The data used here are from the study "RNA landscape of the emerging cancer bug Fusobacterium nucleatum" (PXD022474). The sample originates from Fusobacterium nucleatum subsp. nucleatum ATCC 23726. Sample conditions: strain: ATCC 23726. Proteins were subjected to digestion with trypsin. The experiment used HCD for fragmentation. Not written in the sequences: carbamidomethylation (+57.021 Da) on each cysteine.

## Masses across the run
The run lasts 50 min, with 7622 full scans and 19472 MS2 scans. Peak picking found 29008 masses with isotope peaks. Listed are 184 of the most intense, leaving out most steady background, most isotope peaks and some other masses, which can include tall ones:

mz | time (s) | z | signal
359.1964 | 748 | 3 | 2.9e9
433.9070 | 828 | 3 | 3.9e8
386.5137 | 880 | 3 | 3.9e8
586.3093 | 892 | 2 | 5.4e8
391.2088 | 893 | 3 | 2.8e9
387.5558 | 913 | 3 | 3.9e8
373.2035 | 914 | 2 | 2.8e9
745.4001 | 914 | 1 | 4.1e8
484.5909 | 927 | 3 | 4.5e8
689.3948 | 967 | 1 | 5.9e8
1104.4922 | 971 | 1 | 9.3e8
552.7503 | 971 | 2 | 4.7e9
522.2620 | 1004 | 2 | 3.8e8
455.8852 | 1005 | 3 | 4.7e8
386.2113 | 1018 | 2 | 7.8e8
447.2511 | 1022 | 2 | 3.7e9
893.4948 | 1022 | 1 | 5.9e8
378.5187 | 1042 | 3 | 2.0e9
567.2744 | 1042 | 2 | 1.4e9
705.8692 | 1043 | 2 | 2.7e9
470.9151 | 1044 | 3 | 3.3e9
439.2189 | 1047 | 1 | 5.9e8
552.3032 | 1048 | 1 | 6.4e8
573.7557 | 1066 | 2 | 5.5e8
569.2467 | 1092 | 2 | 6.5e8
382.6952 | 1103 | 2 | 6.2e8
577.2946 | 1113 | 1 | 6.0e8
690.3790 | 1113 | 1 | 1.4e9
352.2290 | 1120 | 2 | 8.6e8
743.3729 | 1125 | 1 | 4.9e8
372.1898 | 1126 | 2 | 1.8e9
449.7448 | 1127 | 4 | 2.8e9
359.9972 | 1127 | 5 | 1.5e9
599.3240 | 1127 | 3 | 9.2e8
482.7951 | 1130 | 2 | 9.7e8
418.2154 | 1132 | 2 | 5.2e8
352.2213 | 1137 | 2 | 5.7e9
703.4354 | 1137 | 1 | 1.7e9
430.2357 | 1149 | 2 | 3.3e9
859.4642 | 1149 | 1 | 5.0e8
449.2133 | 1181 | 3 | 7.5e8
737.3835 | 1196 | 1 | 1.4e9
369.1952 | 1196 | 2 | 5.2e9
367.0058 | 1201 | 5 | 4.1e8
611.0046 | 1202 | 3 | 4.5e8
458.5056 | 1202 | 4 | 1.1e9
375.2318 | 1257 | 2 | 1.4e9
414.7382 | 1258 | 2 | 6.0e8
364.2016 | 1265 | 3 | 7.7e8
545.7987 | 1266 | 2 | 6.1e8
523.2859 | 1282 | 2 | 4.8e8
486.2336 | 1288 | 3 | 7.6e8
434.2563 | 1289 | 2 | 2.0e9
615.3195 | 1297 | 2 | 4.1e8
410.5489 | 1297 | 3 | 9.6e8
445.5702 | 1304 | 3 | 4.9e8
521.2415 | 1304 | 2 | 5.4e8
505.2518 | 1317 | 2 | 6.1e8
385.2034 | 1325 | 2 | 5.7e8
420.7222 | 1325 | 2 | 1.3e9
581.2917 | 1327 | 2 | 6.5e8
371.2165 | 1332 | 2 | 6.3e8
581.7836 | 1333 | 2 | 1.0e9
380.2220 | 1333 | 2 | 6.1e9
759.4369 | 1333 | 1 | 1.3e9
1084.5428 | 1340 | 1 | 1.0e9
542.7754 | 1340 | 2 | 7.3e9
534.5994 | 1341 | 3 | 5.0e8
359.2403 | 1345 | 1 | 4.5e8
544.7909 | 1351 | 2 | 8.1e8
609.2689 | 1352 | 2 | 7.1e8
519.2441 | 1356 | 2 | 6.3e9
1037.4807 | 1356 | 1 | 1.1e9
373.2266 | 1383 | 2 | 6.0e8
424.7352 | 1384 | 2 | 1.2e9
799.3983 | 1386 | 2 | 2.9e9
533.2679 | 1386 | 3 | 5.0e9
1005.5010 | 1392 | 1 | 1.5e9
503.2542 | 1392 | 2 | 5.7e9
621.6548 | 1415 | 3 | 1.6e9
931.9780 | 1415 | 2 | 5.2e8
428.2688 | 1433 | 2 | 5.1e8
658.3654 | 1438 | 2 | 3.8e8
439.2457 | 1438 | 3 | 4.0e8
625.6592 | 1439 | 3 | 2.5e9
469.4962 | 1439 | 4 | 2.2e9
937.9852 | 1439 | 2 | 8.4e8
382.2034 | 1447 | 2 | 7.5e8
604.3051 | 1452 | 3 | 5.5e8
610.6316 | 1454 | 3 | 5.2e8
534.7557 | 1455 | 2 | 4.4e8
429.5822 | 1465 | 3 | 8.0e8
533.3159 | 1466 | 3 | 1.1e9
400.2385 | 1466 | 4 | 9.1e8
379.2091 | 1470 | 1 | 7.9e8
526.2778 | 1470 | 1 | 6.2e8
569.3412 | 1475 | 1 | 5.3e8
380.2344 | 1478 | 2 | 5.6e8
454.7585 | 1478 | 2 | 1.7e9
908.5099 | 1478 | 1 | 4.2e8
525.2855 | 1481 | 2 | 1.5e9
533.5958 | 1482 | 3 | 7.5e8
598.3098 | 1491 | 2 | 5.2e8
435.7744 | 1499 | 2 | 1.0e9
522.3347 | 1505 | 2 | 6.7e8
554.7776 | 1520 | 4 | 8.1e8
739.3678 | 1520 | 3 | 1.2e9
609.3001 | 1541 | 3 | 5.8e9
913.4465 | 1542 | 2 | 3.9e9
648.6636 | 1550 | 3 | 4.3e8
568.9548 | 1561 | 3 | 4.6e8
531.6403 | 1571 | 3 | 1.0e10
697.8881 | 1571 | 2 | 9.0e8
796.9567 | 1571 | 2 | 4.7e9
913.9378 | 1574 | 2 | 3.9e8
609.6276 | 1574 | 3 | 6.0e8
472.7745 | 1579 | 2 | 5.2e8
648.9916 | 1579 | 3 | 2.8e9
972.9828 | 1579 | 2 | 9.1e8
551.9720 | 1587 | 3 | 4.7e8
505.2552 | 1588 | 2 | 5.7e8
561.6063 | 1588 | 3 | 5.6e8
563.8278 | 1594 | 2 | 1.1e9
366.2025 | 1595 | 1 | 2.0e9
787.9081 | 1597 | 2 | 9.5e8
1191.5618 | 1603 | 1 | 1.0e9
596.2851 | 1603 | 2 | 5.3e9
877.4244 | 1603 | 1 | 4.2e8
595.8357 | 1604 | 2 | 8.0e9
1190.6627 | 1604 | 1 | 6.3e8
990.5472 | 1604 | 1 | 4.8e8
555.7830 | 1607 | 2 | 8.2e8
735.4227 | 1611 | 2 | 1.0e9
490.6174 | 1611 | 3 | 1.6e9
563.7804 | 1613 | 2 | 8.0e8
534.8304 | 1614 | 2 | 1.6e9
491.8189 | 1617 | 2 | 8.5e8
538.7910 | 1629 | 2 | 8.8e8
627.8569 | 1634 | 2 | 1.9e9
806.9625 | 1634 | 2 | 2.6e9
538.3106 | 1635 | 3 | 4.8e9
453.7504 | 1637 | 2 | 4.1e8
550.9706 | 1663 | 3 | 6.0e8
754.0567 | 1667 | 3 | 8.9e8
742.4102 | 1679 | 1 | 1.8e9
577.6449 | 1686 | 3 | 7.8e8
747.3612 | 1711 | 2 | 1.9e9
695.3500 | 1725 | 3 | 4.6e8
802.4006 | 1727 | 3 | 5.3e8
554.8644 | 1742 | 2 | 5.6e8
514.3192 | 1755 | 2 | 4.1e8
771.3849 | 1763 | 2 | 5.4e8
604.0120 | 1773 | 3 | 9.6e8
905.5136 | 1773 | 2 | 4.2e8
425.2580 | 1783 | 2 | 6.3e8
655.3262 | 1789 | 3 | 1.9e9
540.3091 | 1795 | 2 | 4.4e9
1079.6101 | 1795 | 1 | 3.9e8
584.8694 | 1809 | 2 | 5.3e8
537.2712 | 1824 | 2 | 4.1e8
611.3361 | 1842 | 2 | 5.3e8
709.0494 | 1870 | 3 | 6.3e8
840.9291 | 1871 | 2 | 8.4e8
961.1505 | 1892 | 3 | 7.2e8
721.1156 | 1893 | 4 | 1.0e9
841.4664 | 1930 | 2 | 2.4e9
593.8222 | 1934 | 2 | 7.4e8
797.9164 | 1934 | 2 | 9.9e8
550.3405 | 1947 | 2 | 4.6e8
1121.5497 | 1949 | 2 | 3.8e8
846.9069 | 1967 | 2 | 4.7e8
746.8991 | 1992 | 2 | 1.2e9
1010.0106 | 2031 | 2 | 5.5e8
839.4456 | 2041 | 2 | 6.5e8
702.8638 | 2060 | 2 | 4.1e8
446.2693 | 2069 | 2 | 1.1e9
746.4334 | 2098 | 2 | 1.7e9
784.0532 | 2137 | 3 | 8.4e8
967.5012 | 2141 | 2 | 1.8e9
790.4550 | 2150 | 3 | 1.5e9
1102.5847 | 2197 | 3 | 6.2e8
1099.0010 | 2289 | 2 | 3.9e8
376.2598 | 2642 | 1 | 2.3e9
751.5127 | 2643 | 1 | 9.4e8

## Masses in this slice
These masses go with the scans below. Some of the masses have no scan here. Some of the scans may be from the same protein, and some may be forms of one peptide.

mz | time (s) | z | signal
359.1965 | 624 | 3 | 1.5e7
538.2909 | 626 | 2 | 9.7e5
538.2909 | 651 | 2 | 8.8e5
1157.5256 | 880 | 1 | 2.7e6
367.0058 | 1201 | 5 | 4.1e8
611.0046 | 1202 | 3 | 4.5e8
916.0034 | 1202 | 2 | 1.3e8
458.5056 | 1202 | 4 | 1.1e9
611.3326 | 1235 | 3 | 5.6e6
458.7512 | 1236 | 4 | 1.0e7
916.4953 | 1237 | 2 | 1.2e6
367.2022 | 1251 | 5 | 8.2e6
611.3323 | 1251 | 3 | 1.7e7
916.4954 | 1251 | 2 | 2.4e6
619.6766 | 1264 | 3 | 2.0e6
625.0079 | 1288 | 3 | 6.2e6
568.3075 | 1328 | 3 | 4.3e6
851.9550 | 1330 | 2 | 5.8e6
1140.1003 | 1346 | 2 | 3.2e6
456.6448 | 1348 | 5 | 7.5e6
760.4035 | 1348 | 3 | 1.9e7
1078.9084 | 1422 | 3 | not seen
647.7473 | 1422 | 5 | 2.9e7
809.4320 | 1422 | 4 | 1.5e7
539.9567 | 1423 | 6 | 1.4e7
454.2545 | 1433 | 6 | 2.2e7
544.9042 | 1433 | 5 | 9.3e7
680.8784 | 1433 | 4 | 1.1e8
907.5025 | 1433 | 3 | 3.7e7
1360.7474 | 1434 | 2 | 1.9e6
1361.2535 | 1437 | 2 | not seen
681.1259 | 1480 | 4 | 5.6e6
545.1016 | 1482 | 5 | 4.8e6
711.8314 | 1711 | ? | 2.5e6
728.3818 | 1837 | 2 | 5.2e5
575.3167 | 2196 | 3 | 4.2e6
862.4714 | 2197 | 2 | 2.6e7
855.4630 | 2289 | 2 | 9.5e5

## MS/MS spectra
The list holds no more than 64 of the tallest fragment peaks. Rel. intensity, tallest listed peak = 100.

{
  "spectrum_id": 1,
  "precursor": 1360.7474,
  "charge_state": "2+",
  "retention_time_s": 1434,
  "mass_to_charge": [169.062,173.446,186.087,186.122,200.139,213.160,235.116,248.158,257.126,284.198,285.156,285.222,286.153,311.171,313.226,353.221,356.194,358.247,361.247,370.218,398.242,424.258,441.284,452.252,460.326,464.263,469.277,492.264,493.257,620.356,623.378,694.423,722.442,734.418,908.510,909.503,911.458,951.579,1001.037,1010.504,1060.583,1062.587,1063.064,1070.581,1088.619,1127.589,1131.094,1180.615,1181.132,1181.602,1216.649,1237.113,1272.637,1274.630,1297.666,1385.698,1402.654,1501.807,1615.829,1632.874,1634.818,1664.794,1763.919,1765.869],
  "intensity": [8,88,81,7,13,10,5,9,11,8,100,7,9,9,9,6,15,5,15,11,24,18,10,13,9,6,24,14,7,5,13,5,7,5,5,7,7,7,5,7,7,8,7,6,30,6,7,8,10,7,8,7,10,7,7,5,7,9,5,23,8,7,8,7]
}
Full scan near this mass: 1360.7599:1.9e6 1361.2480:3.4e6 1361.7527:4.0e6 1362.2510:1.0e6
Proposed sequence: GQVLAKPGSIHPHTNFKGEVYVLTK
Match probability: 0.99
Alternatives: none
Protein: Elongation factor Tu (tuf, Q8R603)
Fragment matches:
* 169.062 = b2-17
* 186.087 = b2
* 186.122 = internal KG
* 200.139 = internal AK
* 213.160 = internal VL
* 248.158 = y2
* 284.198 = internal VLA
* 285.156 = b3
* 313.226 = internal LAK
* 361.247 = y3
* 398.242 = b4
* 441.284 = a5
* 452.252 = b5-17
* 469.277 = b5
* 623.378 = y5
* 694.423 = b7
* 722.442 = y6
* 734.418 = b8-17
* 908.510 = y8
* 951.579 = b10
* 1088.619 = b11
* 1131.094 = b21^2
* 1180.615 = b22^2
* 1615.829 = y14-17
* 1632.874 = y14

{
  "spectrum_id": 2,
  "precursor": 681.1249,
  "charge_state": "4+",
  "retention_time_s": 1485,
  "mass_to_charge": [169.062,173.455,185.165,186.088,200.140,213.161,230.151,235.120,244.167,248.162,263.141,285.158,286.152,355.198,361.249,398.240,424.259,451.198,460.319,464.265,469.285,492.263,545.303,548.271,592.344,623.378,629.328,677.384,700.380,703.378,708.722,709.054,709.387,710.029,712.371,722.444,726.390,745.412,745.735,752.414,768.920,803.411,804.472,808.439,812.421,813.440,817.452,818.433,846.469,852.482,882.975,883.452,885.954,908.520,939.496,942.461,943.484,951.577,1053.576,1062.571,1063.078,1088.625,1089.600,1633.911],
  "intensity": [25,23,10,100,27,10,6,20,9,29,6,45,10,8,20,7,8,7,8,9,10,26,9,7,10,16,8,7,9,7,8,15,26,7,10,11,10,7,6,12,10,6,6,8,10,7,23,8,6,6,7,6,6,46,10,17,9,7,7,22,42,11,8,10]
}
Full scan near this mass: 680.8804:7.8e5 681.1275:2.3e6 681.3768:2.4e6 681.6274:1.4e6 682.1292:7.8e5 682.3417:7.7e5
Compared with scan 1, this peptide measures about 0.99 Da heavier. Shared peaks include scan 1's b5, b10, b11, y2, y3, y5, y6 and y8.
Proposed sequence: GQVLAKPGSIHPHTN(deam)FKGEVYVLTK
Match probability: 0.95
Alternatives: none
Protein: Elongation factor Tu (tuf, Q8R603)
Fragment matches:
* 169.062 = b2-17
* 185.165 = internal VL-28
* 186.088 = b2
* 200.140 = internal AK
* 213.161 = internal VL
* 230.151 = y2-18
* 235.120 = internal HP
* 248.162 = y2
* 263.141 = internal VY
* 285.158 = b3
* 355.198 = internal PGSI
* 361.249 = y3
* 398.240 = b4
* 451.198 = internal PHTN(deam)
* 460.319 = y4
* 469.285 = b5
* 492.263 = internal PGSIH
* 545.303 = y14^3
* 592.344 = y10^2
* 623.378 = y5
* 700.380 = y12^2
* 703.378 = b14-18^2
* 709.054 = y19^3
* 709.387 = y19^3 iso1
* 722.444 = y6
* 768.920 = y13^2
* 808.439 = y14-18^2
* 817.452 = y14^2
* 885.954 = y15^2
* 908.520 = y8
* 951.577 = b10
* 1063.078 = y19^2
* 1088.625 = b11

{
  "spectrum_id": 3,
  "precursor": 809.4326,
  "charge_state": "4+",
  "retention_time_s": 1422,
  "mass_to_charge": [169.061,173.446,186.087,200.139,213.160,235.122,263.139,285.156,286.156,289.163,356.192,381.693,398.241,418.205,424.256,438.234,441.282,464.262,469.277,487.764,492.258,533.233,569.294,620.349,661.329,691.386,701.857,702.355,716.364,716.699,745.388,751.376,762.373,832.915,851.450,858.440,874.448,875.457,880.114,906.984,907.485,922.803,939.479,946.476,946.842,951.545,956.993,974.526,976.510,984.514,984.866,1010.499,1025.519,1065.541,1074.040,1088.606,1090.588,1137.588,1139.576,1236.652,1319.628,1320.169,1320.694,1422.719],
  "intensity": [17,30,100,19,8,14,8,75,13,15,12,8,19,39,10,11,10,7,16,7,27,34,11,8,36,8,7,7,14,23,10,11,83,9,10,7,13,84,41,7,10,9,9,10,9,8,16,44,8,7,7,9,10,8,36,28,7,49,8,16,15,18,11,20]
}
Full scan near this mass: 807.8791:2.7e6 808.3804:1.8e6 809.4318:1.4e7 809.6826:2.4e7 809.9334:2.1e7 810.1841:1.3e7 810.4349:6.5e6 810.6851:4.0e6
Compared with scan 1, the neutral mass is about 514.22 Da heavier. The peaks in common include scan 1's b2, b3, b4, b5 and b11. Shifted by that mass: scan 1's y2 to 762.373 (y7 here), y3 to 875.457 (y8 here), y5 to 1137.588 (y10 here), y6 to 1236.652 (y11 here), y8 to 1422.719 (y13 here).
Proposed sequence: GQVLAKPGSIHPHTNFKGEVYVLTKDEGGR
Match probability: 0.99
Alternatives: none
Protein: Elongation factor Tu (tuf, Q8R603)
Fragment matches:
* 169.061 = b2-17
* 186.087 = b2
* 200.139 = internal AK
* 213.160 = internal VL
* 263.139 = internal VY
* 285.156 = b3
* 289.163 = y3
* 381.693 = y7^2
* 398.241 = b4
* 418.205 = y4
* 438.234 = y8^2
* 441.282 = a5
* 469.277 = b5
* 487.764 = y9^2
* 492.258 = internal PGSIH
* 533.233 = y5
* 569.294 = y10^2
* 661.329 = y6
* 716.364 = y19^3
* 716.699 = y19^3 iso1
* 762.373 = y7
* 858.440 = y8-17
* 875.457 = y8
* 880.114 = y24^3
* 906.984 = b17^2
* 907.485 = b17^2 iso1
* 922.803 = y25^3
* 951.545 = b10
* 956.993 = y17^2
* 974.526 = y9
* 1025.519 = y18^2
* 1065.541 = y19-17^2
* 1074.040 = y19^2
* 1088.606 = b11
* 1137.588 = y10
* 1236.652 = y11
* 1422.719 = y13

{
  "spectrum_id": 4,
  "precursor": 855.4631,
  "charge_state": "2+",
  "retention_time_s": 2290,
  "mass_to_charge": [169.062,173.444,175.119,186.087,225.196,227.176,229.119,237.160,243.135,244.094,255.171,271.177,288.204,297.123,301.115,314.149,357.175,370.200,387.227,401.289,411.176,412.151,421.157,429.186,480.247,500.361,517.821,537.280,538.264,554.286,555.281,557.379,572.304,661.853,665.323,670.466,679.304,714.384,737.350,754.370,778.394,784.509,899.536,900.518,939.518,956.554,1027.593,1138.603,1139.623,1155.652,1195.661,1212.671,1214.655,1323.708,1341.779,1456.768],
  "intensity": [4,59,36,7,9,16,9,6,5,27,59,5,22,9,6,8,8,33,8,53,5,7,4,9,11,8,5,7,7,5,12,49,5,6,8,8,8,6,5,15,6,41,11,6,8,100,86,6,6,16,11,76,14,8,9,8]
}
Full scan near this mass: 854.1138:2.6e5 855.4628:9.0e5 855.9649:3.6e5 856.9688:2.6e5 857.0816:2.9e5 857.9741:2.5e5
Proposed sequence: (fo)-LLDQGQAGDNIGVLLR
Match probability: 0.60
Alternatives: none
Protein: Elongation factor Tu (tuf, Q8R603), if the peptide is right
Fragment matches:
* 175.119 = y1
* 186.087 = internal QG
* 227.176 = a2
* 229.119 = internal LD
* 237.160 = b2-18
* 244.094 = internal DQ
* 255.171 = b2
* 271.177 = y2-17
* 288.204 = y2
* 301.115 = internal DQG
* 314.149 = internal QGQ
* 370.200 = b3
* 401.289 = y3
* 480.247 = b4-18
* 500.361 = y4
* 555.281 = b5
* 557.379 = y5
* 665.323 = b6-18
* 670.466 = y6
* 737.350 = b7-17
* 754.370 = b7
* 784.509 = y7
* 899.536 = y8
* 939.518 = y9-17
* 956.554 = y9
* 1027.593 = y10
* 1155.652 = y11
* 1195.661 = y12-17
* 1212.671 = y12
* 1323.708 = y13-17

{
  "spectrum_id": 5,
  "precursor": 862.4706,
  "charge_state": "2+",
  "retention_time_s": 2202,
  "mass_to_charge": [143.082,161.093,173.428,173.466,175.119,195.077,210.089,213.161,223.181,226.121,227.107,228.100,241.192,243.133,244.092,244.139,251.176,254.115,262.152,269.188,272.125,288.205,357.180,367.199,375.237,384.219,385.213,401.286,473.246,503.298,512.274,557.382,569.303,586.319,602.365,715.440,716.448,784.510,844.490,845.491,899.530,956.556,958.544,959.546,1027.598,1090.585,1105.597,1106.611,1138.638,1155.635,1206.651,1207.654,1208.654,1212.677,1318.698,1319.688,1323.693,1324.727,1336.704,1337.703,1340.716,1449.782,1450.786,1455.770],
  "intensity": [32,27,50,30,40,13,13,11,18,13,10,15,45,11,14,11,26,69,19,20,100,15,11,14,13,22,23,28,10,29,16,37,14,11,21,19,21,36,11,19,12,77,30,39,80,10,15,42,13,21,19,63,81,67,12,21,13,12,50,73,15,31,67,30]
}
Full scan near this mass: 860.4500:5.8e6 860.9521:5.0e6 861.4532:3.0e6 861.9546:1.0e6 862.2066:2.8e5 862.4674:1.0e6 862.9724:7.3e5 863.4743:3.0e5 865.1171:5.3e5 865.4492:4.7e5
Proposed sequence: (ac)-LLDQGQAGDNIGVLLR
Match probability: 0.85
Alternatives: none
Protein: Elongation factor Tu (tuf, Q8R603)
Fragment matches:
* 175.119 = y1
* 241.192 = a2
* 244.092 = internal AGD
* 251.176 = b2-18
* 269.188 = b2
* 288.205 = y2
* 357.180 = internal LDQ
* 384.219 = b3
* 401.286 = y3
* 512.274 = b4
* 557.382 = y5
* 569.303 = b5
* 784.510 = y7
* 899.530 = y8
* 956.556 = y9
* 1027.598 = y10
* 1138.638 = y11-17
* 1155.635 = y11
* 1212.677 = y12
* 1323.693 = y13-17
* 1340.716 = y13
* 1455.770 = y14

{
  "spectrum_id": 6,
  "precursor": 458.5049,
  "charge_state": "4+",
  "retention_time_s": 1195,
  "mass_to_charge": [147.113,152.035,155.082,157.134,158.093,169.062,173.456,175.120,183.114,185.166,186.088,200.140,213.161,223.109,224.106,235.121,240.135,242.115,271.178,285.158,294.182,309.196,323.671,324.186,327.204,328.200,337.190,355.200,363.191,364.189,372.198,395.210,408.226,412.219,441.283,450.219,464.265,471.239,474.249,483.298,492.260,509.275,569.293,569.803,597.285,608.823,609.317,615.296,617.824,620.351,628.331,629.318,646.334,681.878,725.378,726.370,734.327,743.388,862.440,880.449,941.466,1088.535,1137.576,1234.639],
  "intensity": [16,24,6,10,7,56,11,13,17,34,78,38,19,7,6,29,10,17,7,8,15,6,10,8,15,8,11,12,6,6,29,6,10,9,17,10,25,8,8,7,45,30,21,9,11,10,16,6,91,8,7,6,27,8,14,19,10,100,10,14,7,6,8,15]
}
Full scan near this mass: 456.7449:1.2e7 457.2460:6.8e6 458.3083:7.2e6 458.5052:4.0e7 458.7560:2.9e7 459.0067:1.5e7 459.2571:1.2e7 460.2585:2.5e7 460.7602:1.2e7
Relative to scan 1, the neutral mass is about 889.49 Da lighter. The peaks in common include that scan's b2 and b3. Moved by the same mass: that scan's y14 to 743.388 (y6 here).
Proposed sequence: GQVLAKPGSIHPHTNFK
Match probability: 0.99
Alternatives: none
Protein: Elongation factor Tu (tuf, Q8R603)
Fragment matches:
* 147.113 = y1
* 155.082 = internal PG
* 158.093 = a2
* 169.062 = b2-17
* 185.166 = internal VL-28
* 186.088 = b2
* 200.140 = internal AK
* 213.161 = internal VL
* 224.106 = internal PGS-18
* 235.121 = internal HP
* 242.115 = internal PGS
* 285.158 = b3
* 294.182 = y2
* 323.671 = y5^2
* 355.200 = internal PGSI
* 363.191 = y6-18^2
* 372.198 = y6^2
* 408.226 = y3
* 412.219 = y11^3
* 492.260 = internal PGSIH
* 509.275 = y4
* 569.293 = y10^2
* 597.285 = internal PHTNF
* 608.823 = y11-18^2
* 609.317 = y11-17^2
* 617.824 = y11^2
* 628.331 = y5-18
* 646.334 = y5
* 681.878 = y12^2
* 725.378 = y6-18
* 726.370 = y6-17
* 743.388 = y6
* 862.440 = y7-18
* 880.449 = y7
* 1137.576 = y10
* 1234.639 = y11

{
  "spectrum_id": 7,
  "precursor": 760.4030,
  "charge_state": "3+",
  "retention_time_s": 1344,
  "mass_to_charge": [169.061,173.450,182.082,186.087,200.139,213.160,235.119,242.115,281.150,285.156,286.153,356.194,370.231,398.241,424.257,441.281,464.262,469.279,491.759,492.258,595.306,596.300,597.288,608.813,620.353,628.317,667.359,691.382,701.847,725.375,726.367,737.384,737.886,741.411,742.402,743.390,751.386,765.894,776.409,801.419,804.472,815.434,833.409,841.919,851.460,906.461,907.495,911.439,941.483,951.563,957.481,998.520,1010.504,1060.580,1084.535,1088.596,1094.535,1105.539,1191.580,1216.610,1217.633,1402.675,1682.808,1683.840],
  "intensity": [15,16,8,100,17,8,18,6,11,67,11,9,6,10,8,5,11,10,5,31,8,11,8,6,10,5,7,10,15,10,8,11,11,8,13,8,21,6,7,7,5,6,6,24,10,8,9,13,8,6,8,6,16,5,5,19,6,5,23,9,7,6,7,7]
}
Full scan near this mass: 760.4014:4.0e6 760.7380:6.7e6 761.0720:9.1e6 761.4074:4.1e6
Against scan 1, this peptide measures about 441.29 Da lighter. Shared peaks include scan 1's b2, b3, b4, b5 and b10. Shifted by that mass: scan 1's y5 to 182.082 (y1 here), y6 to 281.150 (y2 here), y14 to 1191.580 (y10 here).
Proposed sequence: GQVLAKPGSIHPHTNFKGEVY
Match probability: 0.99
Alternatives: none
Protein: Elongation factor Tu (tuf, Q8R603)
Fragment matches:
* 169.061 = b2-17
* 182.082 = y1
* 186.087 = b2
* 200.139 = internal AK
* 213.160 = internal VL
* 235.119 = internal HP
* 242.115 = internal PGS
* 281.150 = y2
* 285.156 = b3
* 398.241 = b4
* 441.281 = a5
* 469.279 = b5
* 492.258 = internal PGSIH
* 595.306 = y5
* 596.300 = y10^2
* 725.375 = internal PHTNFK
* 833.409 = y15-17^2
* 841.919 = y15^2
* 941.483 = y17^2
* 951.563 = b10
* 957.481 = y8
* 1094.535 = y9
* 1191.580 = y10

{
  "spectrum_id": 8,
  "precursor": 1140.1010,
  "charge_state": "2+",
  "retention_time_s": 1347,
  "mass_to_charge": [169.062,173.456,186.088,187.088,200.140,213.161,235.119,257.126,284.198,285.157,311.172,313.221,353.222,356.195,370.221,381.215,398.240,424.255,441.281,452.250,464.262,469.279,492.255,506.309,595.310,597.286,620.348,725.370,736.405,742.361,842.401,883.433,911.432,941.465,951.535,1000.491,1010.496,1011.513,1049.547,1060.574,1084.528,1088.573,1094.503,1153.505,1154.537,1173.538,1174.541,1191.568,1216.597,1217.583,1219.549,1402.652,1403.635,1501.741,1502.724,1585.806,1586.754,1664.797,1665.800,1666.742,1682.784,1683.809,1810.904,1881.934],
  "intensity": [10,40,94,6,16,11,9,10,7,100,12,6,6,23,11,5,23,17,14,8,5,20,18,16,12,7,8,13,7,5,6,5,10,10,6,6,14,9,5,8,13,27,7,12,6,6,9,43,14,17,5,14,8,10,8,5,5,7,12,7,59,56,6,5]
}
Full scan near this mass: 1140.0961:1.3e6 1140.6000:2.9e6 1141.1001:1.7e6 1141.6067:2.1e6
The same neutral mass as scan 7, in a different charge state and at about the same time. The peaks in common include that scan's b2, b3, b4, b5, y5 and y10.
Proposed sequence: GQVLAKPGSIHPHTNFKGEVY
Match probability: 0.80
Alternatives: none
Protein: Elongation factor Tu (tuf, Q8R603), if the peptide is right
Fragment matches:
* 169.062 = b2-17
* 186.088 = b2
* 284.198 = internal VLA
* 285.157 = b3
* 381.215 = b4-17
* 398.240 = b4
* 441.281 = a5
* 452.250 = b5-17
* 469.279 = b5
* 492.255 = internal PGSIH
* 595.310 = y5
* 725.370 = internal PHTNFK
* 1049.547 = b20^2
* 1174.541 = y10-17
* 1191.568 = y10
* 1585.806 = y14
* 1664.797 = y15-18
* 1665.800 = y15-17
* 1810.904 = y16
* 1881.934 = y17

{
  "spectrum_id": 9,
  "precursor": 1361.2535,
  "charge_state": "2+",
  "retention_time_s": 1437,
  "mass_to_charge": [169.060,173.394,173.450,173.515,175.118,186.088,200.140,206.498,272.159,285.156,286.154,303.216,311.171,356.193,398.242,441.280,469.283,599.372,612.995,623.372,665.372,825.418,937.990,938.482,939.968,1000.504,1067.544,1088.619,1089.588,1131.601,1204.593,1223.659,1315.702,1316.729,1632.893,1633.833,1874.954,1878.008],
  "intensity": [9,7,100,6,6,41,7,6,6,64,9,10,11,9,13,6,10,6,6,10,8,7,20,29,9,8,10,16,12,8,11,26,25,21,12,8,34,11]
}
Proposed sequence: GQVLAKPGSIHPHTNFKGEVYVLTK with an M+1 precursor
Match probability: 0.90
Alternatives: none
Protein: Elongation factor Tu (tuf, Q8R603)
Fragment matches:
* 169.060 = b2-17
* 186.088 = b2
* 285.156 = b3
* 398.242 = b4
* 441.280 = a5
* 469.283 = b5
* 623.372 = y5
* 1088.619 = b11
* 1632.893 = y14

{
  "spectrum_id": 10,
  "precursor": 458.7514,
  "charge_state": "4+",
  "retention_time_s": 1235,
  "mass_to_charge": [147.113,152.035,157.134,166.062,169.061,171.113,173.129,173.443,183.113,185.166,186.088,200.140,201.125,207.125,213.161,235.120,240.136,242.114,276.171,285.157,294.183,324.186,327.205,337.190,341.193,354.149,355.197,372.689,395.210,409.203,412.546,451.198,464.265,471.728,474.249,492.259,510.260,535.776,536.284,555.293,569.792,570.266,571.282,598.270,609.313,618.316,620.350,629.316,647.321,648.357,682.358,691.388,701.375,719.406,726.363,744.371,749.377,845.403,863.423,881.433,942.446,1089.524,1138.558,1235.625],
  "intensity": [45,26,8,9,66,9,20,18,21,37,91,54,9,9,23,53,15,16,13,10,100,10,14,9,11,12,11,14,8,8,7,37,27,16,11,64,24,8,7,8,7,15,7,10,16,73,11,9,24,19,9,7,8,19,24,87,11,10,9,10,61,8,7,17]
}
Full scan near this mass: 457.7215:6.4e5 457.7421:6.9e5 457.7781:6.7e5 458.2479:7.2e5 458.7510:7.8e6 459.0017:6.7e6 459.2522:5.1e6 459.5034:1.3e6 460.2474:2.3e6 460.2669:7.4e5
Compared with scan 6, the neutral mass is about 0.99 Da heavier. Shared peaks include scan 6's b2, b3, y1 and y2. Shifted by that mass, divided by the ion's charge: that scan's y4 to 510.260, y5 to 647.321, y6 to 744.371, y6^2 to 372.689, y7 to 881.433.
Proposed sequence: GQVLAKPGSIHPHTN(deam)FK
Match probability: 0.98
Alternatives: none
Protein: Elongation factor Tu (tuf, Q8R603)
Fragment matches:
* 147.113 = y1
* 169.061 = b2-17
* 173.129 = internal SI-28
* 183.113 = internal SI-18
* 185.166 = internal VL-28
* 186.088 = b2
* 200.140 = internal AK
* 201.125 = internal SI
* 207.125 = internal HP-28
* 213.161 = internal VL
* 235.120 = internal HP
* 242.114 = internal PGS
* 276.171 = y2-18
* 285.157 = b3
* 294.183 = y2
* 355.197 = internal PGSI
* 372.689 = y6^2
* 412.546 = y11^3
* 451.198 = internal PHTN(deam)
* 492.259 = internal PGSIH
* 510.260 = y4
* 569.792 = y10^2
* 609.313 = y11-18^2
* 618.316 = y11^2
* 629.316 = y5-18
* 647.321 = y5
* 682.358 = y12^2
* 726.363 = y6-18
* 744.371 = y6
* 863.423 = y7-18
* 881.433 = y7
* 1138.558 = y10
* 1235.625 = y11

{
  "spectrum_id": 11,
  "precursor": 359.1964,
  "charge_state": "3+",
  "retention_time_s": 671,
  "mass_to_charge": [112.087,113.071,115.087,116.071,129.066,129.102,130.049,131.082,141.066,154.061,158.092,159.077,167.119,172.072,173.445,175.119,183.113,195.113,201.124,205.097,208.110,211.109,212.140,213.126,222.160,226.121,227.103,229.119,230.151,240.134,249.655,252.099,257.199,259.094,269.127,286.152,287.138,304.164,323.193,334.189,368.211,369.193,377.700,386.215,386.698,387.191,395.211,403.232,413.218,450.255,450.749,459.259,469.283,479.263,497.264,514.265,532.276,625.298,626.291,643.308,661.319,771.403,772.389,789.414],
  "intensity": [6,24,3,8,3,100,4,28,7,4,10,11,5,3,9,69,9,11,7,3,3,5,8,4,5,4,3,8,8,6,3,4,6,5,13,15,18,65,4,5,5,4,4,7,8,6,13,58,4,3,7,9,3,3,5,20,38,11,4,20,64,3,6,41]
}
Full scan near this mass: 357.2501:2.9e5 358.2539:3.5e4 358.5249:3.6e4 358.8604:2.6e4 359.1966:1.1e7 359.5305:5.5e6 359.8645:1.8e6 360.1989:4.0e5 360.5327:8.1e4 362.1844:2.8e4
Proposed sequence: GTKKEEVER
Match probability: 0.99
Alternatives: none
Protein: Elongation factor Tu (tuf, Q8R603)
Fragment matches:
* 112.087 = imm R-17
* 131.082 = a2
* 141.066 = b2-18
* 158.092 = y1-17
* 159.077 = b2
* 175.119 = y1
* 201.124 = internal EV-28
* 211.109 = internal EV-18
* 212.140 = internal TK-18
* 229.119 = internal EV
* 230.151 = internal TK
* 257.199 = internal KK
* 259.094 = internal EE
* 286.152 = y2-18
* 287.138 = y2-17
* 304.164 = y2
* 386.698 = y6-17^2
* 387.191 = internal KEE
* 395.211 = y6^2
* 403.232 = y3
* 450.255 = y7-18^2
* 450.749 = y7-17^2
* 459.259 = y7^2
* 514.265 = y4-18
* 532.276 = y4
* 643.308 = y5-18
* 661.319 = y5
* 771.403 = y6-18
* 772.389 = y6-17
* 789.414 = y6

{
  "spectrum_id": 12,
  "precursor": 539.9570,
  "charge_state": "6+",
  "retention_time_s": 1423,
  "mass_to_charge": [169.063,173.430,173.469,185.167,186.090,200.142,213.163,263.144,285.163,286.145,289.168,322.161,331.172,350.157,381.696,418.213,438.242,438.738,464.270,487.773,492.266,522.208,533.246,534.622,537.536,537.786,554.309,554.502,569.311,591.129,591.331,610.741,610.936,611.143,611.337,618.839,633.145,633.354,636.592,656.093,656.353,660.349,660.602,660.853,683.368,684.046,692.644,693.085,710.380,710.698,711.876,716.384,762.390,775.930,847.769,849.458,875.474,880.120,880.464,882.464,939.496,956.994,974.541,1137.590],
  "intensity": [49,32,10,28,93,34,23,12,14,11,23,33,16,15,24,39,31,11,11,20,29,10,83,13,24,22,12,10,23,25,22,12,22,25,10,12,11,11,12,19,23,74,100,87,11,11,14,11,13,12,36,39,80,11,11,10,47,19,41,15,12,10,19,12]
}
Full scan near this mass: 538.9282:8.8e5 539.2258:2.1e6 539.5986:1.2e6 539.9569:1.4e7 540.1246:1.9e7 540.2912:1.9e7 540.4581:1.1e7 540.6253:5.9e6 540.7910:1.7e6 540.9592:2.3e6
Same neutral mass as scan 3, at another charge and at about the same time. Recurring here: that scan's y7^2, y8, y8^2, y9, y9^2, y10, y17^2 and y24^3.
Proposed sequence: GQVLAKPGSIHPHTNFKGEVYVLTKDEGGR
Match probability: 0.90
Alternatives: none
Protein: Elongation factor Tu (tuf, Q8R603)
Fragment matches:
* 169.063 = b2-17
* 186.090 = b2
* 285.163 = b3
* 286.145 = internal GEV
* 289.168 = y3
* 322.161 = y6-18^2
* 331.172 = y6^2
* 381.696 = y7^2
* 418.213 = y4
* 438.242 = y8^2
* 487.773 = y9^2
* 492.266 = internal PGSIH
* 533.246 = y5
* 569.311 = y10^2
* 618.839 = y11^2
* 683.368 = y12^2
* 711.876 = y13^2
* 716.384 = y19^3
* 762.390 = y7
* 775.930 = y14^2
* 847.769 = y23^3
* 849.458 = y15^2
* 875.474 = y8
* 880.120 = y24^3
* 956.994 = y17^2
* 974.541 = y9
* 1137.590 = y10

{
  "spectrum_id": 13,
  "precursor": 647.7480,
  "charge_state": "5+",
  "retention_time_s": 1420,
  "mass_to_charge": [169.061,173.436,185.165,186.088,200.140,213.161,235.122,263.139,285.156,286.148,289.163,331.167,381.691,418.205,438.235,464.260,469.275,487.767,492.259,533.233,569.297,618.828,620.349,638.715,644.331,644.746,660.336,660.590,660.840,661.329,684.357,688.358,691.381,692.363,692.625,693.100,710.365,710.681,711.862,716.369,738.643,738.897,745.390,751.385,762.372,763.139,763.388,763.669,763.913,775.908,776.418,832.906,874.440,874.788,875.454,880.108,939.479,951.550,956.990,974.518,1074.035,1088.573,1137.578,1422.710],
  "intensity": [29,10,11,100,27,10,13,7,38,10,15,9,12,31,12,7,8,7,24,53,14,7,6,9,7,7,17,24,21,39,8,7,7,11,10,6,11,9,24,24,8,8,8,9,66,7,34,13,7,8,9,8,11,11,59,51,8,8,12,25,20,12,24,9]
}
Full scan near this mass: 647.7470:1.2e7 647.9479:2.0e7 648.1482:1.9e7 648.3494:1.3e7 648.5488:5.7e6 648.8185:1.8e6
The same neutral mass as scan 3, at another charge and at about the same time. Recurring here: scan 3's y9^2, y10, y10^2, y13, y17^2, y19^2, y19^3 and y24^3.
Proposed sequence: GQVLAKPGSIHPHTNFKGEVYVLTKDEGGR
Match probability: 0.99
Alternatives: none
Protein: Elongation factor Tu (tuf, Q8R603)
Fragment matches:
* 169.061 = b2-17
* 185.165 = internal VL-28
* 186.088 = b2
* 200.140 = internal AK
* 213.161 = internal VL
* 263.139 = internal VY
* 285.156 = b3
* 289.163 = y3
* 331.167 = y6^2
* 381.691 = y7^2
* 418.205 = y4
* 438.235 = y8^2
* 469.275 = b5
* 487.767 = y9^2
* 492.259 = internal PGSIH
* 533.233 = y5
* 569.297 = y10^2
* 618.828 = y11^2
* 644.331 = prec-17^5
* 661.329 = y6
* 711.862 = y13^2
* 716.369 = y19^3
* 762.372 = y7
* 775.908 = y14^2
* 875.454 = y8
* 880.108 = y24^3
* 951.550 = b10
* 956.990 = y17^2
* 974.518 = y9
* 1074.035 = y19^2
* 1137.578 = y10
* 1422.710 = y13

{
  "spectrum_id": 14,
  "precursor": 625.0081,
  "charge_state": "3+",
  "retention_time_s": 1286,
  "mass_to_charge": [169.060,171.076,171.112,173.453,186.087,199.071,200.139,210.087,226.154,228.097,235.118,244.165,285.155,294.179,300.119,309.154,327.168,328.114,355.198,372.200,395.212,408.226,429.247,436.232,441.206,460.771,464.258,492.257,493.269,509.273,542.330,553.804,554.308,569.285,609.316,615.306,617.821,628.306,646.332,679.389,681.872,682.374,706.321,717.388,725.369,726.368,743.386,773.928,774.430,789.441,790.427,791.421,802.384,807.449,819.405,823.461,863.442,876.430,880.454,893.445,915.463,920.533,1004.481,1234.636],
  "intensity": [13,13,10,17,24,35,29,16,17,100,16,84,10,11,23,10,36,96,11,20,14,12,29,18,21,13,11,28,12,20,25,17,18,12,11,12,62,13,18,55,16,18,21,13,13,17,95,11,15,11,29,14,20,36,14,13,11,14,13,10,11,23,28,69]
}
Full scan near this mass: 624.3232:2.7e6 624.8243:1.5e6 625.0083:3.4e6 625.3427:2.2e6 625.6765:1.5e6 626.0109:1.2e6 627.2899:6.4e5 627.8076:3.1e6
Compared with scan 6, this peptide measures about 42.01 Da heavier. Recurring here: scan 6's y5, y6, y6^2, y7, y10^2, y11, y11^2 and y12^2. Moved by the same mass: scan 6's b2 to 228.097, b3 to 327.168.
Proposed sequence: (ac)-GQVLAKPGSIHPHTNFK
Match probability: 0.80
Alternatives: none
Protein: Elongation factor Tu (tuf, Q8R603), if the peptide is right
Fragment matches:
* 200.139 = internal AK
* 210.087 = b2-18
* 226.154 = internal KP
* 228.097 = b2
* 235.118 = internal HP
* 294.179 = y2
* 309.154 = b3-18
* 327.168 = b3
* 355.198 = internal PGSI
* 372.200 = y6^2
* 408.226 = y3
* 492.257 = internal PGSIH
* 493.269 = b5-18
* 509.273 = y4
* 569.285 = y10^2
* 609.316 = y11-17^2
* 617.821 = y11^2
* 646.332 = y5
* 681.872 = y12^2
* 682.374 = y12^2 iso1
* 717.388 = y13^2
* 725.369 = y6-18
* 726.368 = y6-17
* 743.386 = y6
* 773.928 = y14^2
* 774.430 = y14^2 iso1
* 790.427 = b15^2
* 823.461 = y15^2
* 880.454 = y7
* 1234.636 = y11

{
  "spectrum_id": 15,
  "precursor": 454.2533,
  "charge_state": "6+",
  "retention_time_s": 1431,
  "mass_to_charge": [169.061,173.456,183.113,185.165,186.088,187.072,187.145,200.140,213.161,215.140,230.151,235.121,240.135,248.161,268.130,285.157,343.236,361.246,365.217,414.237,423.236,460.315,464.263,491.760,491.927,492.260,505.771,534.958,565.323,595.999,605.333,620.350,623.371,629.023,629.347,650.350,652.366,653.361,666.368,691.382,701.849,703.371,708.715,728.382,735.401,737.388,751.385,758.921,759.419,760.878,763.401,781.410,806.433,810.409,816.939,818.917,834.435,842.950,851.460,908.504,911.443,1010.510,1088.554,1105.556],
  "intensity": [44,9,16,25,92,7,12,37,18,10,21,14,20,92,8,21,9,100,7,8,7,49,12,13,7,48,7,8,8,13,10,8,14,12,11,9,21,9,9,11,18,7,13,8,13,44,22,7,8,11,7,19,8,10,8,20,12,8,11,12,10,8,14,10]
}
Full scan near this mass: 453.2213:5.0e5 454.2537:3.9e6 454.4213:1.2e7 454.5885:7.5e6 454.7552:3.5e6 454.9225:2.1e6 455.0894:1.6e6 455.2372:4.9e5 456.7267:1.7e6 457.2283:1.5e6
The same neutral mass as scan 1, in a different charge state and at about the same time. Recurring here: that scan's b2, b3, y2, y3, y5 and y8.
Proposed sequence: GQVLAKPGSIHPHTNFKGEVYVLTK
Match probability: 0.90
Alternatives: none
Protein: Elongation factor Tu (tuf, Q8R603)
Fragment matches:
* 169.061 = b2-17
* 185.165 = internal VL-28
* 186.088 = b2
* 187.072 = internal GE
* 187.145 = internal LT-28
* 200.140 = internal AK
* 213.161 = internal VL
* 215.140 = internal LT
* 230.151 = y2-18
* 235.121 = internal HP
* 248.161 = y2
* 268.130 = b3-17
* 285.157 = b3
* 343.236 = y3-18
* 361.246 = y3
* 414.237 = internal KGEV
* 460.315 = y4
* 492.260 = internal PGSIH
* 623.371 = y5
* 653.361 = b13-17^2
* 691.382 = y12-17^2
* 708.715 = y19^3
* 759.419 = y13-18^2
* 816.939 = y14^2
* 834.435 = b16-17^2
* 842.950 = b16^2
* 908.504 = y8

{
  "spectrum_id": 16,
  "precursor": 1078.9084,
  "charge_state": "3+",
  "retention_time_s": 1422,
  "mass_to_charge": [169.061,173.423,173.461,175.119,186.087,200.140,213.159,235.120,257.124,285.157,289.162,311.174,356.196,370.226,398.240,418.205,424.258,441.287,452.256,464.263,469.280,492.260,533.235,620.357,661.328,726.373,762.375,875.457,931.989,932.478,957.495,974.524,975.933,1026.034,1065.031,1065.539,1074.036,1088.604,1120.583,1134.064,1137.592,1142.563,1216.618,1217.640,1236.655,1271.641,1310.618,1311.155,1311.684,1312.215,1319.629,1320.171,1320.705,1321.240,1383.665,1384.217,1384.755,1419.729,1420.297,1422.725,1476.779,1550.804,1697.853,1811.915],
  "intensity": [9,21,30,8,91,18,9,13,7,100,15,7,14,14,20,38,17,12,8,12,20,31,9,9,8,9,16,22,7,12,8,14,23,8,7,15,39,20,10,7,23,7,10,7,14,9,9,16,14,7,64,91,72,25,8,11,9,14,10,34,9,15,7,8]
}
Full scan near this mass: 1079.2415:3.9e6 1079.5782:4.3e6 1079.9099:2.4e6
The same neutral mass as scan 13, at another charge and at about the same time. The peaks in common include scan 13's y5, y6, y7, y8, y9, y10, y13 and y19^2.
Proposed sequence: GQVLAKPGSIHPHTNFKGEVYVLTKDEGGR
Match probability: 0.99
Alternatives: none
Protein: Elongation factor Tu (tuf, Q8R603)
Fragment matches:
* 169.061 = b2-17
* 175.119 = y1
* 186.087 = b2
* 200.140 = internal AK
* 213.159 = internal VL
* 235.120 = internal HP
* 285.157 = b3
* 289.162 = y3
* 398.240 = b4
* 418.205 = y4
* 452.256 = b5-17
* 469.280 = b5
* 492.260 = internal PGSIH
* 533.235 = y5
* 661.328 = y6
* 762.375 = y7
* 875.457 = y8
* 957.495 = y9-17
* 974.524 = y9
* 1065.031 = y19-18^2
* 1065.539 = y19-17^2
* 1074.036 = y19^2
* 1088.604 = b11
* 1120.583 = y10-17
* 1134.064 = y20-17^2
* 1137.592 = y10
* 1142.563 = y20^2
* 1236.655 = y11
* 1311.155 = y24-17^2
* 1422.725 = y13
* 1550.804 = y14
* 1811.915 = y16

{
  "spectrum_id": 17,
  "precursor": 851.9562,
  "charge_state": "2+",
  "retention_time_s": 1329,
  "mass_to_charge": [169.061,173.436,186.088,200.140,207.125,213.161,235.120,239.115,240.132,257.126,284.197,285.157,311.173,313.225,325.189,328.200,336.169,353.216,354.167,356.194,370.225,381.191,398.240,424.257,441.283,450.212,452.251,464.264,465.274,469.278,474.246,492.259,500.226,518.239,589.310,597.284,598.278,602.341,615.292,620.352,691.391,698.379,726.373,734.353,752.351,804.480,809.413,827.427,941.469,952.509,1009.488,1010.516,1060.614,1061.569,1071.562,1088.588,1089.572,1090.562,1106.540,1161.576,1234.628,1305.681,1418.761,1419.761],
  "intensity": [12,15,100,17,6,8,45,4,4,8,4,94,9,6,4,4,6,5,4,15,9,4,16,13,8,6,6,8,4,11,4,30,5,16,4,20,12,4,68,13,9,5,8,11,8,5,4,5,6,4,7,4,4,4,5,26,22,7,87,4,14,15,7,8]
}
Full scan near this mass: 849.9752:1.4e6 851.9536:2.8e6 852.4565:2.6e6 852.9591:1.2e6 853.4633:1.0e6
Relative to scan 6, this peptide measures about 128.09 Da lighter. Shared peaks include scan 6's b2 and b3. Moved by the same mass: that scan's y5 to 518.239 (y4 here), y6 to 615.292 (y5 here), y7 to 752.351 (y6 here), y10 to 1009.488 (y9 here), y11 to 1106.540 (y10 here).
Proposed sequence: GQVLAKPGSIHPHTNF
Match probability: 0.99
Alternatives: none
Protein: Elongation factor Tu (tuf, Q8R603)
Fragment matches:
* 169.061 = b2-17
* 186.088 = b2
* 200.140 = internal AK
* 207.125 = internal HP-28
* 213.161 = internal VL
* 235.120 = internal HP
* 239.115 = internal HT
* 284.197 = internal VLA
* 285.157 = b3
* 313.225 = internal LAK
* 336.169 = internal PHT
* 398.240 = b4
* 441.283 = a5
* 450.212 = internal PHTN
* 452.251 = b5-17
* 469.278 = b5
* 492.259 = internal PGSIH
* 500.226 = y4-18
* 518.239 = y4
* 589.310 = internal PGSIHP
* 597.284 = y5-18
* 615.292 = y5
* 752.351 = y6
* 1009.488 = y9
* 1106.540 = y10
* 1234.628 = y11
* 1305.681 = y12
* 1418.761 = y13
* 1419.761 = y13 iso1

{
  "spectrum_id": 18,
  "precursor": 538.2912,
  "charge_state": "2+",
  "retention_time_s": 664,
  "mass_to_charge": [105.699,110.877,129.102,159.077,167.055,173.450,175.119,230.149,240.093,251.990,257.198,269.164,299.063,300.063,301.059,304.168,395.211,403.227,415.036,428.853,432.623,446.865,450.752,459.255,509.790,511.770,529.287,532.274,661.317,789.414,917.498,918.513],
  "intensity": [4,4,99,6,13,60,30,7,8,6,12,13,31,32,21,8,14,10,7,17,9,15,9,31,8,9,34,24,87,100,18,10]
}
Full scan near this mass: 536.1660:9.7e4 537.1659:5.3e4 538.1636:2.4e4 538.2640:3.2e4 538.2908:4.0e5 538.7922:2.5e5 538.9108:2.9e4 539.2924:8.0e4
The same neutral mass as scan 11, at another charge and at about the same time. The peaks in common include scan 11's b2, y1, y3, y4, y5, y6, y6^2 and y7^2.
Proposed sequence: GTKKEEVER
Match probability: 0.99
Alternatives: none
Protein: Elongation factor Tu (tuf, Q8R603)
Fragment matches:
* 159.077 = b2
* 175.119 = y1
* 230.149 = internal TK
* 257.198 = internal KK
* 269.164 = b3-18
* 395.211 = y6^2
* 403.227 = y3
* 459.255 = y7^2
* 509.790 = y8^2
* 529.287 = prec-18^2
* 532.274 = y4
* 661.317 = y5
* 789.414 = y6
* 917.498 = y7

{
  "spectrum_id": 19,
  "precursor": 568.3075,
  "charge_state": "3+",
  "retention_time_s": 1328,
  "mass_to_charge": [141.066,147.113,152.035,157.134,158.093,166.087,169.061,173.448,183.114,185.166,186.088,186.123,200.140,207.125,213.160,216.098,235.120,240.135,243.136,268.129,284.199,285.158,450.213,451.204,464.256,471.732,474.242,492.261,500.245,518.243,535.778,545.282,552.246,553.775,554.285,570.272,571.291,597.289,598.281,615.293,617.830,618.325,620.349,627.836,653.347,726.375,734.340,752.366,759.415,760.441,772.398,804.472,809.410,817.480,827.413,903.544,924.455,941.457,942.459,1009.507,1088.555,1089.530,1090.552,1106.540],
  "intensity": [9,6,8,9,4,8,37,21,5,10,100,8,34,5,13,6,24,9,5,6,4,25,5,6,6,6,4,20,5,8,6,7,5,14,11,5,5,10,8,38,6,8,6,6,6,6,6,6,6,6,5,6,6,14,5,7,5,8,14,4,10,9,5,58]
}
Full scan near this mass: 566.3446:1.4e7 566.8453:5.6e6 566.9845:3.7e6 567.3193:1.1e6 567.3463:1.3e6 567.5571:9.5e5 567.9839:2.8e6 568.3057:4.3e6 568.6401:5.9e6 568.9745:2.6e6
Same neutral mass as scan 17, at another charge and at about the same time. Recurring here: that scan's b2, b3, y4, y5, y6, y9 and y10.
Proposed sequence: GQVLAKPGSIHPHTNF
Match probability: 0.99
Alternatives: none
Protein: Elongation factor Tu (tuf, Q8R603)
Fragment matches:
* 158.093 = a2
* 166.087 = y1
* 169.061 = b2-17
* 185.166 = internal VL-28
* 186.088 = b2
* 200.140 = internal AK
* 207.125 = internal HP-28
* 213.160 = internal VL
* 216.098 = internal TN
* 235.120 = internal HP
* 268.129 = b3-17
* 284.199 = internal VLA
* 285.158 = b3
* 450.213 = internal PHTN
* 492.261 = internal PGSIH
* 518.243 = y4
* 553.775 = y10^2
* 597.289 = y5-18
* 615.293 = y5
* 617.830 = y11^2
* 653.347 = y12^2
* 734.340 = y6-18
* 752.366 = y6
* 759.415 = y14^2
* 1009.507 = y9
* 1088.555 = y10-18
* 1089.530 = y10-17
* 1106.540 = y10

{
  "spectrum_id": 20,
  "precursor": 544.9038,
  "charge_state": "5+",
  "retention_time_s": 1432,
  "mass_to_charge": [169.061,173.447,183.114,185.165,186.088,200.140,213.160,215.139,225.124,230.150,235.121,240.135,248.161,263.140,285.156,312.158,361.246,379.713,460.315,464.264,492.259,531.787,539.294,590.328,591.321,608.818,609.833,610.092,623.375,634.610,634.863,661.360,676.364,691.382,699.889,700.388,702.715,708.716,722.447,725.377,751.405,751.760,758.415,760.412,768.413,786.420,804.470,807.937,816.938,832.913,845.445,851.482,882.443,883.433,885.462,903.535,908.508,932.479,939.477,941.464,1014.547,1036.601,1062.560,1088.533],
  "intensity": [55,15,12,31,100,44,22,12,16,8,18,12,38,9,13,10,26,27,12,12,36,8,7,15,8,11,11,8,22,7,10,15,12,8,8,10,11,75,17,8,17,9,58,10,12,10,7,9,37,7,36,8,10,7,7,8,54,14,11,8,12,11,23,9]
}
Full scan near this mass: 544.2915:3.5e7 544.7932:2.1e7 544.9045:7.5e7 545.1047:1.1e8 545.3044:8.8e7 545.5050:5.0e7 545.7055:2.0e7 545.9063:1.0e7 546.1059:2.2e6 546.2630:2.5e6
Same neutral mass as scan 1, in a different charge state and at about the same time. The peaks in common include scan 1's b2, b3, y2, y3, y5, y6 and y8.
Proposed sequence: GQVLAKPGSIHPHTNFKGEVYVLTK
Match probability: 0.99
Alternatives: none
Protein: Elongation factor Tu (tuf, Q8R603)
Fragment matches:
* 169.061 = b2-17
* 185.165 = internal VL-28
* 186.088 = b2
* 200.140 = internal AK
* 213.160 = internal VL
* 215.139 = internal LT
* 230.150 = y2-18
* 248.161 = y2
* 263.140 = internal VY
* 285.156 = b3
* 361.246 = y3
* 460.315 = y4
* 492.259 = internal PGSIH
* 623.375 = y5
* 676.364 = y18^3
* 691.382 = y12-17^2
* 699.889 = y12^2
* 700.388 = y12^2 iso1
* 708.716 = y19^3
* 722.447 = y6
* 725.377 = internal PHTNFK
* 751.405 = y20^3
* 760.412 = b15-18^2
* 768.413 = y13^2
* 807.937 = y14-18^2
* 816.938 = y14^2
* 851.482 = y7
* 885.462 = y15^2
* 908.508 = y8
* 1036.601 = y9
* 1062.560 = y19^2

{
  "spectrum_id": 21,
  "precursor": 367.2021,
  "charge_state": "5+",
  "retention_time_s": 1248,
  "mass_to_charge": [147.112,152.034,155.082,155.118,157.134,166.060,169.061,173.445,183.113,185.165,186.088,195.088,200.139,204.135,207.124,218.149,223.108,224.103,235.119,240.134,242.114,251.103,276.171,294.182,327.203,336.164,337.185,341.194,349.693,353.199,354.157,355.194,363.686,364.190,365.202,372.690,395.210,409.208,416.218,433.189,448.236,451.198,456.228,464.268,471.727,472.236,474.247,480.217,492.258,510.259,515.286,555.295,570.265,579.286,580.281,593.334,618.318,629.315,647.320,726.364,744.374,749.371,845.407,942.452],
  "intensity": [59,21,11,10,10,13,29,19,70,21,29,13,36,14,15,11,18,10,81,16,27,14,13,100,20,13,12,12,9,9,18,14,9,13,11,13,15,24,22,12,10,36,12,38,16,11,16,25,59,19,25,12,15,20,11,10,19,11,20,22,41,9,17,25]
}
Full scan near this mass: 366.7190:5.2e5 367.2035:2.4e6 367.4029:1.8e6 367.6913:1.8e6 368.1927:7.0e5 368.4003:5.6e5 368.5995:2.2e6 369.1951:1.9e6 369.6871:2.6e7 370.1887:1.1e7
The same neutral mass as scan 10, in a different charge state and at about the same time. Shared peaks include scan 10's b2, y1, y2, y4, y5, y6, y6^2 and y11^2.
Proposed sequence: GQVLAKPGSIHPHTN(deam)FK
Match probability: 0.99
Alternatives: none
Protein: Elongation factor Tu (tuf, Q8R603)
Fragment matches:
* 147.112 = y1
* 169.061 = b2-17
* 186.088 = b2
* 224.103 = internal PGS-18
* 242.114 = internal PGS
* 276.171 = y2-18
* 294.182 = y2
* 363.686 = y6-18^2
* 372.690 = y6^2
* 409.208 = y3
* 451.198 = internal PHTN(deam)
* 492.258 = internal PGSIH
* 510.259 = y4
* 593.334 = b12^2
* 618.318 = y11^2
* 629.315 = y5-18
* 647.320 = y5
* 726.364 = y6-18
* 744.374 = y6

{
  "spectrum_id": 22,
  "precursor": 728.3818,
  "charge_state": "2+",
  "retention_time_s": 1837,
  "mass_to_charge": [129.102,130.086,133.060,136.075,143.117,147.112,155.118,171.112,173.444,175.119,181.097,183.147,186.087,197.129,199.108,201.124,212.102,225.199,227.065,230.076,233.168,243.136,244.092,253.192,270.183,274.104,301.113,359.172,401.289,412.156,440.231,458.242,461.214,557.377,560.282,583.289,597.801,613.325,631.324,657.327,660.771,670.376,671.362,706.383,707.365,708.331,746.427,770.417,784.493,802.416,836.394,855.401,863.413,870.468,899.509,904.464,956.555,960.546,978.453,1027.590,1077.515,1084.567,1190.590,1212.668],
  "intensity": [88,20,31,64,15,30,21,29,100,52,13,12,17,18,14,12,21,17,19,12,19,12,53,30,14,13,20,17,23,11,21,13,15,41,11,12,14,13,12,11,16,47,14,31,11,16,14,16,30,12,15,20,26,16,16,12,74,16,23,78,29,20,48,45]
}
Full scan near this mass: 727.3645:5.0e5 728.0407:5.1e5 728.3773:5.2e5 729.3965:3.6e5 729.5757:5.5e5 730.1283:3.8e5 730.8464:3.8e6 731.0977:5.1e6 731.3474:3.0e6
Against scan 5, this peptide measures about 268.18 Da lighter. Shared peaks include that scan's y1, y3, y5, y7, y9, y10 and y12. Moved by the same mass: scan 5's b4 to 244.092 (b2 here).
Proposed sequence: DQGQAGDNIGVLLR
Match probability: 0.99
Alternatives: none
Protein: Elongation factor Tu (tuf, Q8R603)
Fragment matches:
* 175.119 = y1
* 227.065 = b2-17
* 244.092 = b2
* 270.183 = internal IGV
* 301.113 = b3
* 401.289 = y3
* 557.377 = y5
* 784.493 = y7
* 956.555 = y9
* 1027.590 = y10
* 1212.668 = y12

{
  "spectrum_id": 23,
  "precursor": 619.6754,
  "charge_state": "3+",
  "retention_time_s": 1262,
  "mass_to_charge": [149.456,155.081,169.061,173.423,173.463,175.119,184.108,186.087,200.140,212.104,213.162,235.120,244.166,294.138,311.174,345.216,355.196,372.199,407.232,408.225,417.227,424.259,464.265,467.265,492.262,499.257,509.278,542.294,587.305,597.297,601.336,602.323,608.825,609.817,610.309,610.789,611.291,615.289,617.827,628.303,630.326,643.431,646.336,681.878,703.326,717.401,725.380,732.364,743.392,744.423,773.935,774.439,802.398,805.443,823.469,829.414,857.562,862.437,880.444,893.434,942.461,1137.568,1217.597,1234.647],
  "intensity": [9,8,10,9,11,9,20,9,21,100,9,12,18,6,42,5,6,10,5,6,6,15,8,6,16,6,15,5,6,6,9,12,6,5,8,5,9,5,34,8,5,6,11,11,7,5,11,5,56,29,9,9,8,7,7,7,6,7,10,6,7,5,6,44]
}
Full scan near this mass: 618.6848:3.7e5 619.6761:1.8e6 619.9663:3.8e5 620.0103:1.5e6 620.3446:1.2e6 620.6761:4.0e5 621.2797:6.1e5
Relative to scan 6, the neutral mass is about 26.01 Da heavier. Recurring here: scan 6's y5, y6, y6^2, y7, y10, y11, y11^2 and y12^2. Moved by the same mass: scan 6's b2 to 212.104, b3 to 311.174.
Proposed sequence: (+26)-GQVLAKPGSIHPHTNFK
Match probability: 0.85
Alternatives: none
Protein: Elongation factor Tu (tuf, Q8R603)
Fragment matches:
* 155.081 = internal PG
* 184.108 = a2
* 200.140 = internal AK
* 212.104 = b2
* 213.162 = internal VL
* 235.120 = internal HP
* 311.174 = b3
* 372.199 = y6^2
* 407.232 = b4-17
* 408.225 = y3
* 424.259 = b4
* 492.262 = internal PGSIH
* 509.278 = y4
* 608.825 = y11-18^2
* 617.827 = y11^2
* 646.336 = y5
* 681.878 = y12^2
* 717.401 = y13^2
* 725.380 = y6-18
* 743.392 = y6
* 773.935 = y14^2
* 774.439 = y14^2 iso1
* 823.469 = y15^2
* 862.437 = y7-18
* 880.444 = y7
* 1137.568 = y10
* 1217.597 = y11-17
* 1234.647 = y11

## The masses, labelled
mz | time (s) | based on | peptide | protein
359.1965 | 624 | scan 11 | GTKKEEVER | tuf
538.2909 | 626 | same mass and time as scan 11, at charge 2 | GTKKEEVER | tuf
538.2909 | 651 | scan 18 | GTKKEEVER | tuf
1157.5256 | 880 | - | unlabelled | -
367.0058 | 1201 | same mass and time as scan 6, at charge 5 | GQVLAKPGSIHPHTNFK | tuf
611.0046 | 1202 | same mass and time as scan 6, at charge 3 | GQVLAKPGSIHPHTNFK | tuf
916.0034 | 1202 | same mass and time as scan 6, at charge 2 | GQVLAKPGSIHPHTNFK | tuf
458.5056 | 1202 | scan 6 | GQVLAKPGSIHPHTNFK | tuf
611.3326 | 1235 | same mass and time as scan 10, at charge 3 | GQVLAKPGSIHPHTN(deam)FK | tuf
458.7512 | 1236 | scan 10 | GQVLAKPGSIHPHTN(deam)FK | tuf
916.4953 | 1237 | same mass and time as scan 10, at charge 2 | GQVLAKPGSIHPHTN(deam)FK | tuf
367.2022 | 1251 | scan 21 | GQVLAKPGSIHPHTN(deam)FK | tuf
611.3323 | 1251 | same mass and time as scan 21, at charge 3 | GQVLAKPGSIHPHTN(deam)FK | tuf
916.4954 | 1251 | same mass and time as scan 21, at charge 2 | GQVLAKPGSIHPHTN(deam)FK | tuf
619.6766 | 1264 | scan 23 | (+26)-GQVLAKPGSIHPHTNFK | tuf
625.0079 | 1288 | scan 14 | (ac)-GQVLAKPGSIHPHTNFK (uncertain) | tuf, if the peptide is right
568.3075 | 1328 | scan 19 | GQVLAKPGSIHPHTNF | tuf
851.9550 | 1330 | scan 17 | GQVLAKPGSIHPHTNF | tuf
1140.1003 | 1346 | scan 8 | GQVLAKPGSIHPHTNFKGEVY (uncertain) | tuf, if the peptide is right
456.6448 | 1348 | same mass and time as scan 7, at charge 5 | GQVLAKPGSIHPHTNFKGEVY | tuf
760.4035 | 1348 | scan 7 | GQVLAKPGSIHPHTNFKGEVY | tuf
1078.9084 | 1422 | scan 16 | GQVLAKPGSIHPHTNFKGEVYVLTKDEGGR | tuf
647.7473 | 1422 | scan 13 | GQVLAKPGSIHPHTNFKGEVYVLTKDEGGR | tuf
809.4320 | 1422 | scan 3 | GQVLAKPGSIHPHTNFKGEVYVLTKDEGGR | tuf
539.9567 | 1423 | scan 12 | GQVLAKPGSIHPHTNFKGEVYVLTKDEGGR | tuf
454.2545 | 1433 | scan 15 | GQVLAKPGSIHPHTNFKGEVYVLTK | tuf
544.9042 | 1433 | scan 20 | GQVLAKPGSIHPHTNFKGEVYVLTK | tuf
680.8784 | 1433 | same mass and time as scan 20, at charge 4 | GQVLAKPGSIHPHTNFKGEVYVLTK | tuf
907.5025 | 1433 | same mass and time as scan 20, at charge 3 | GQVLAKPGSIHPHTNFKGEVYVLTK | tuf
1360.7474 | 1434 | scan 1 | GQVLAKPGSIHPHTNFKGEVYVLTK | tuf
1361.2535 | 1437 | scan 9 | GQVLAKPGSIHPHTNFKGEVYVLTK with an M+1 precursor | tuf
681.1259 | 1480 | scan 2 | GQVLAKPGSIHPHTN(deam)FKGEVYVLTK | tuf
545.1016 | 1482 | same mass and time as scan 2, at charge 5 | GQVLAKPGSIHPHTN(deam)FKGEVYVLTK | tuf
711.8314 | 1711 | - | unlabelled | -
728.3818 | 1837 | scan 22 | DQGQAGDNIGVLLR | tuf
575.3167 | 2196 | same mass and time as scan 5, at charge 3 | (ac)-LLDQGQAGDNIGVLLR | tuf
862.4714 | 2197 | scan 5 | (ac)-LLDQGQAGDNIGVLLR | tuf
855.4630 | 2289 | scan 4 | (fo)-LLDQGQAGDNIGVLLR (uncertain) | tuf, if the peptide is right

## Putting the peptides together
- Scans 1, 2, 3, 5, 6, 7, 9, 10, 11, 12, 13, 15, 16, 17, 18, 19, 20, 21, 22 and 23: 8 peptides of Elongation factor Tu (tuf, Q8R603). These scans cover residues 265-319 of its 394 residues. Scans 4, 8 and 14 may belong here too.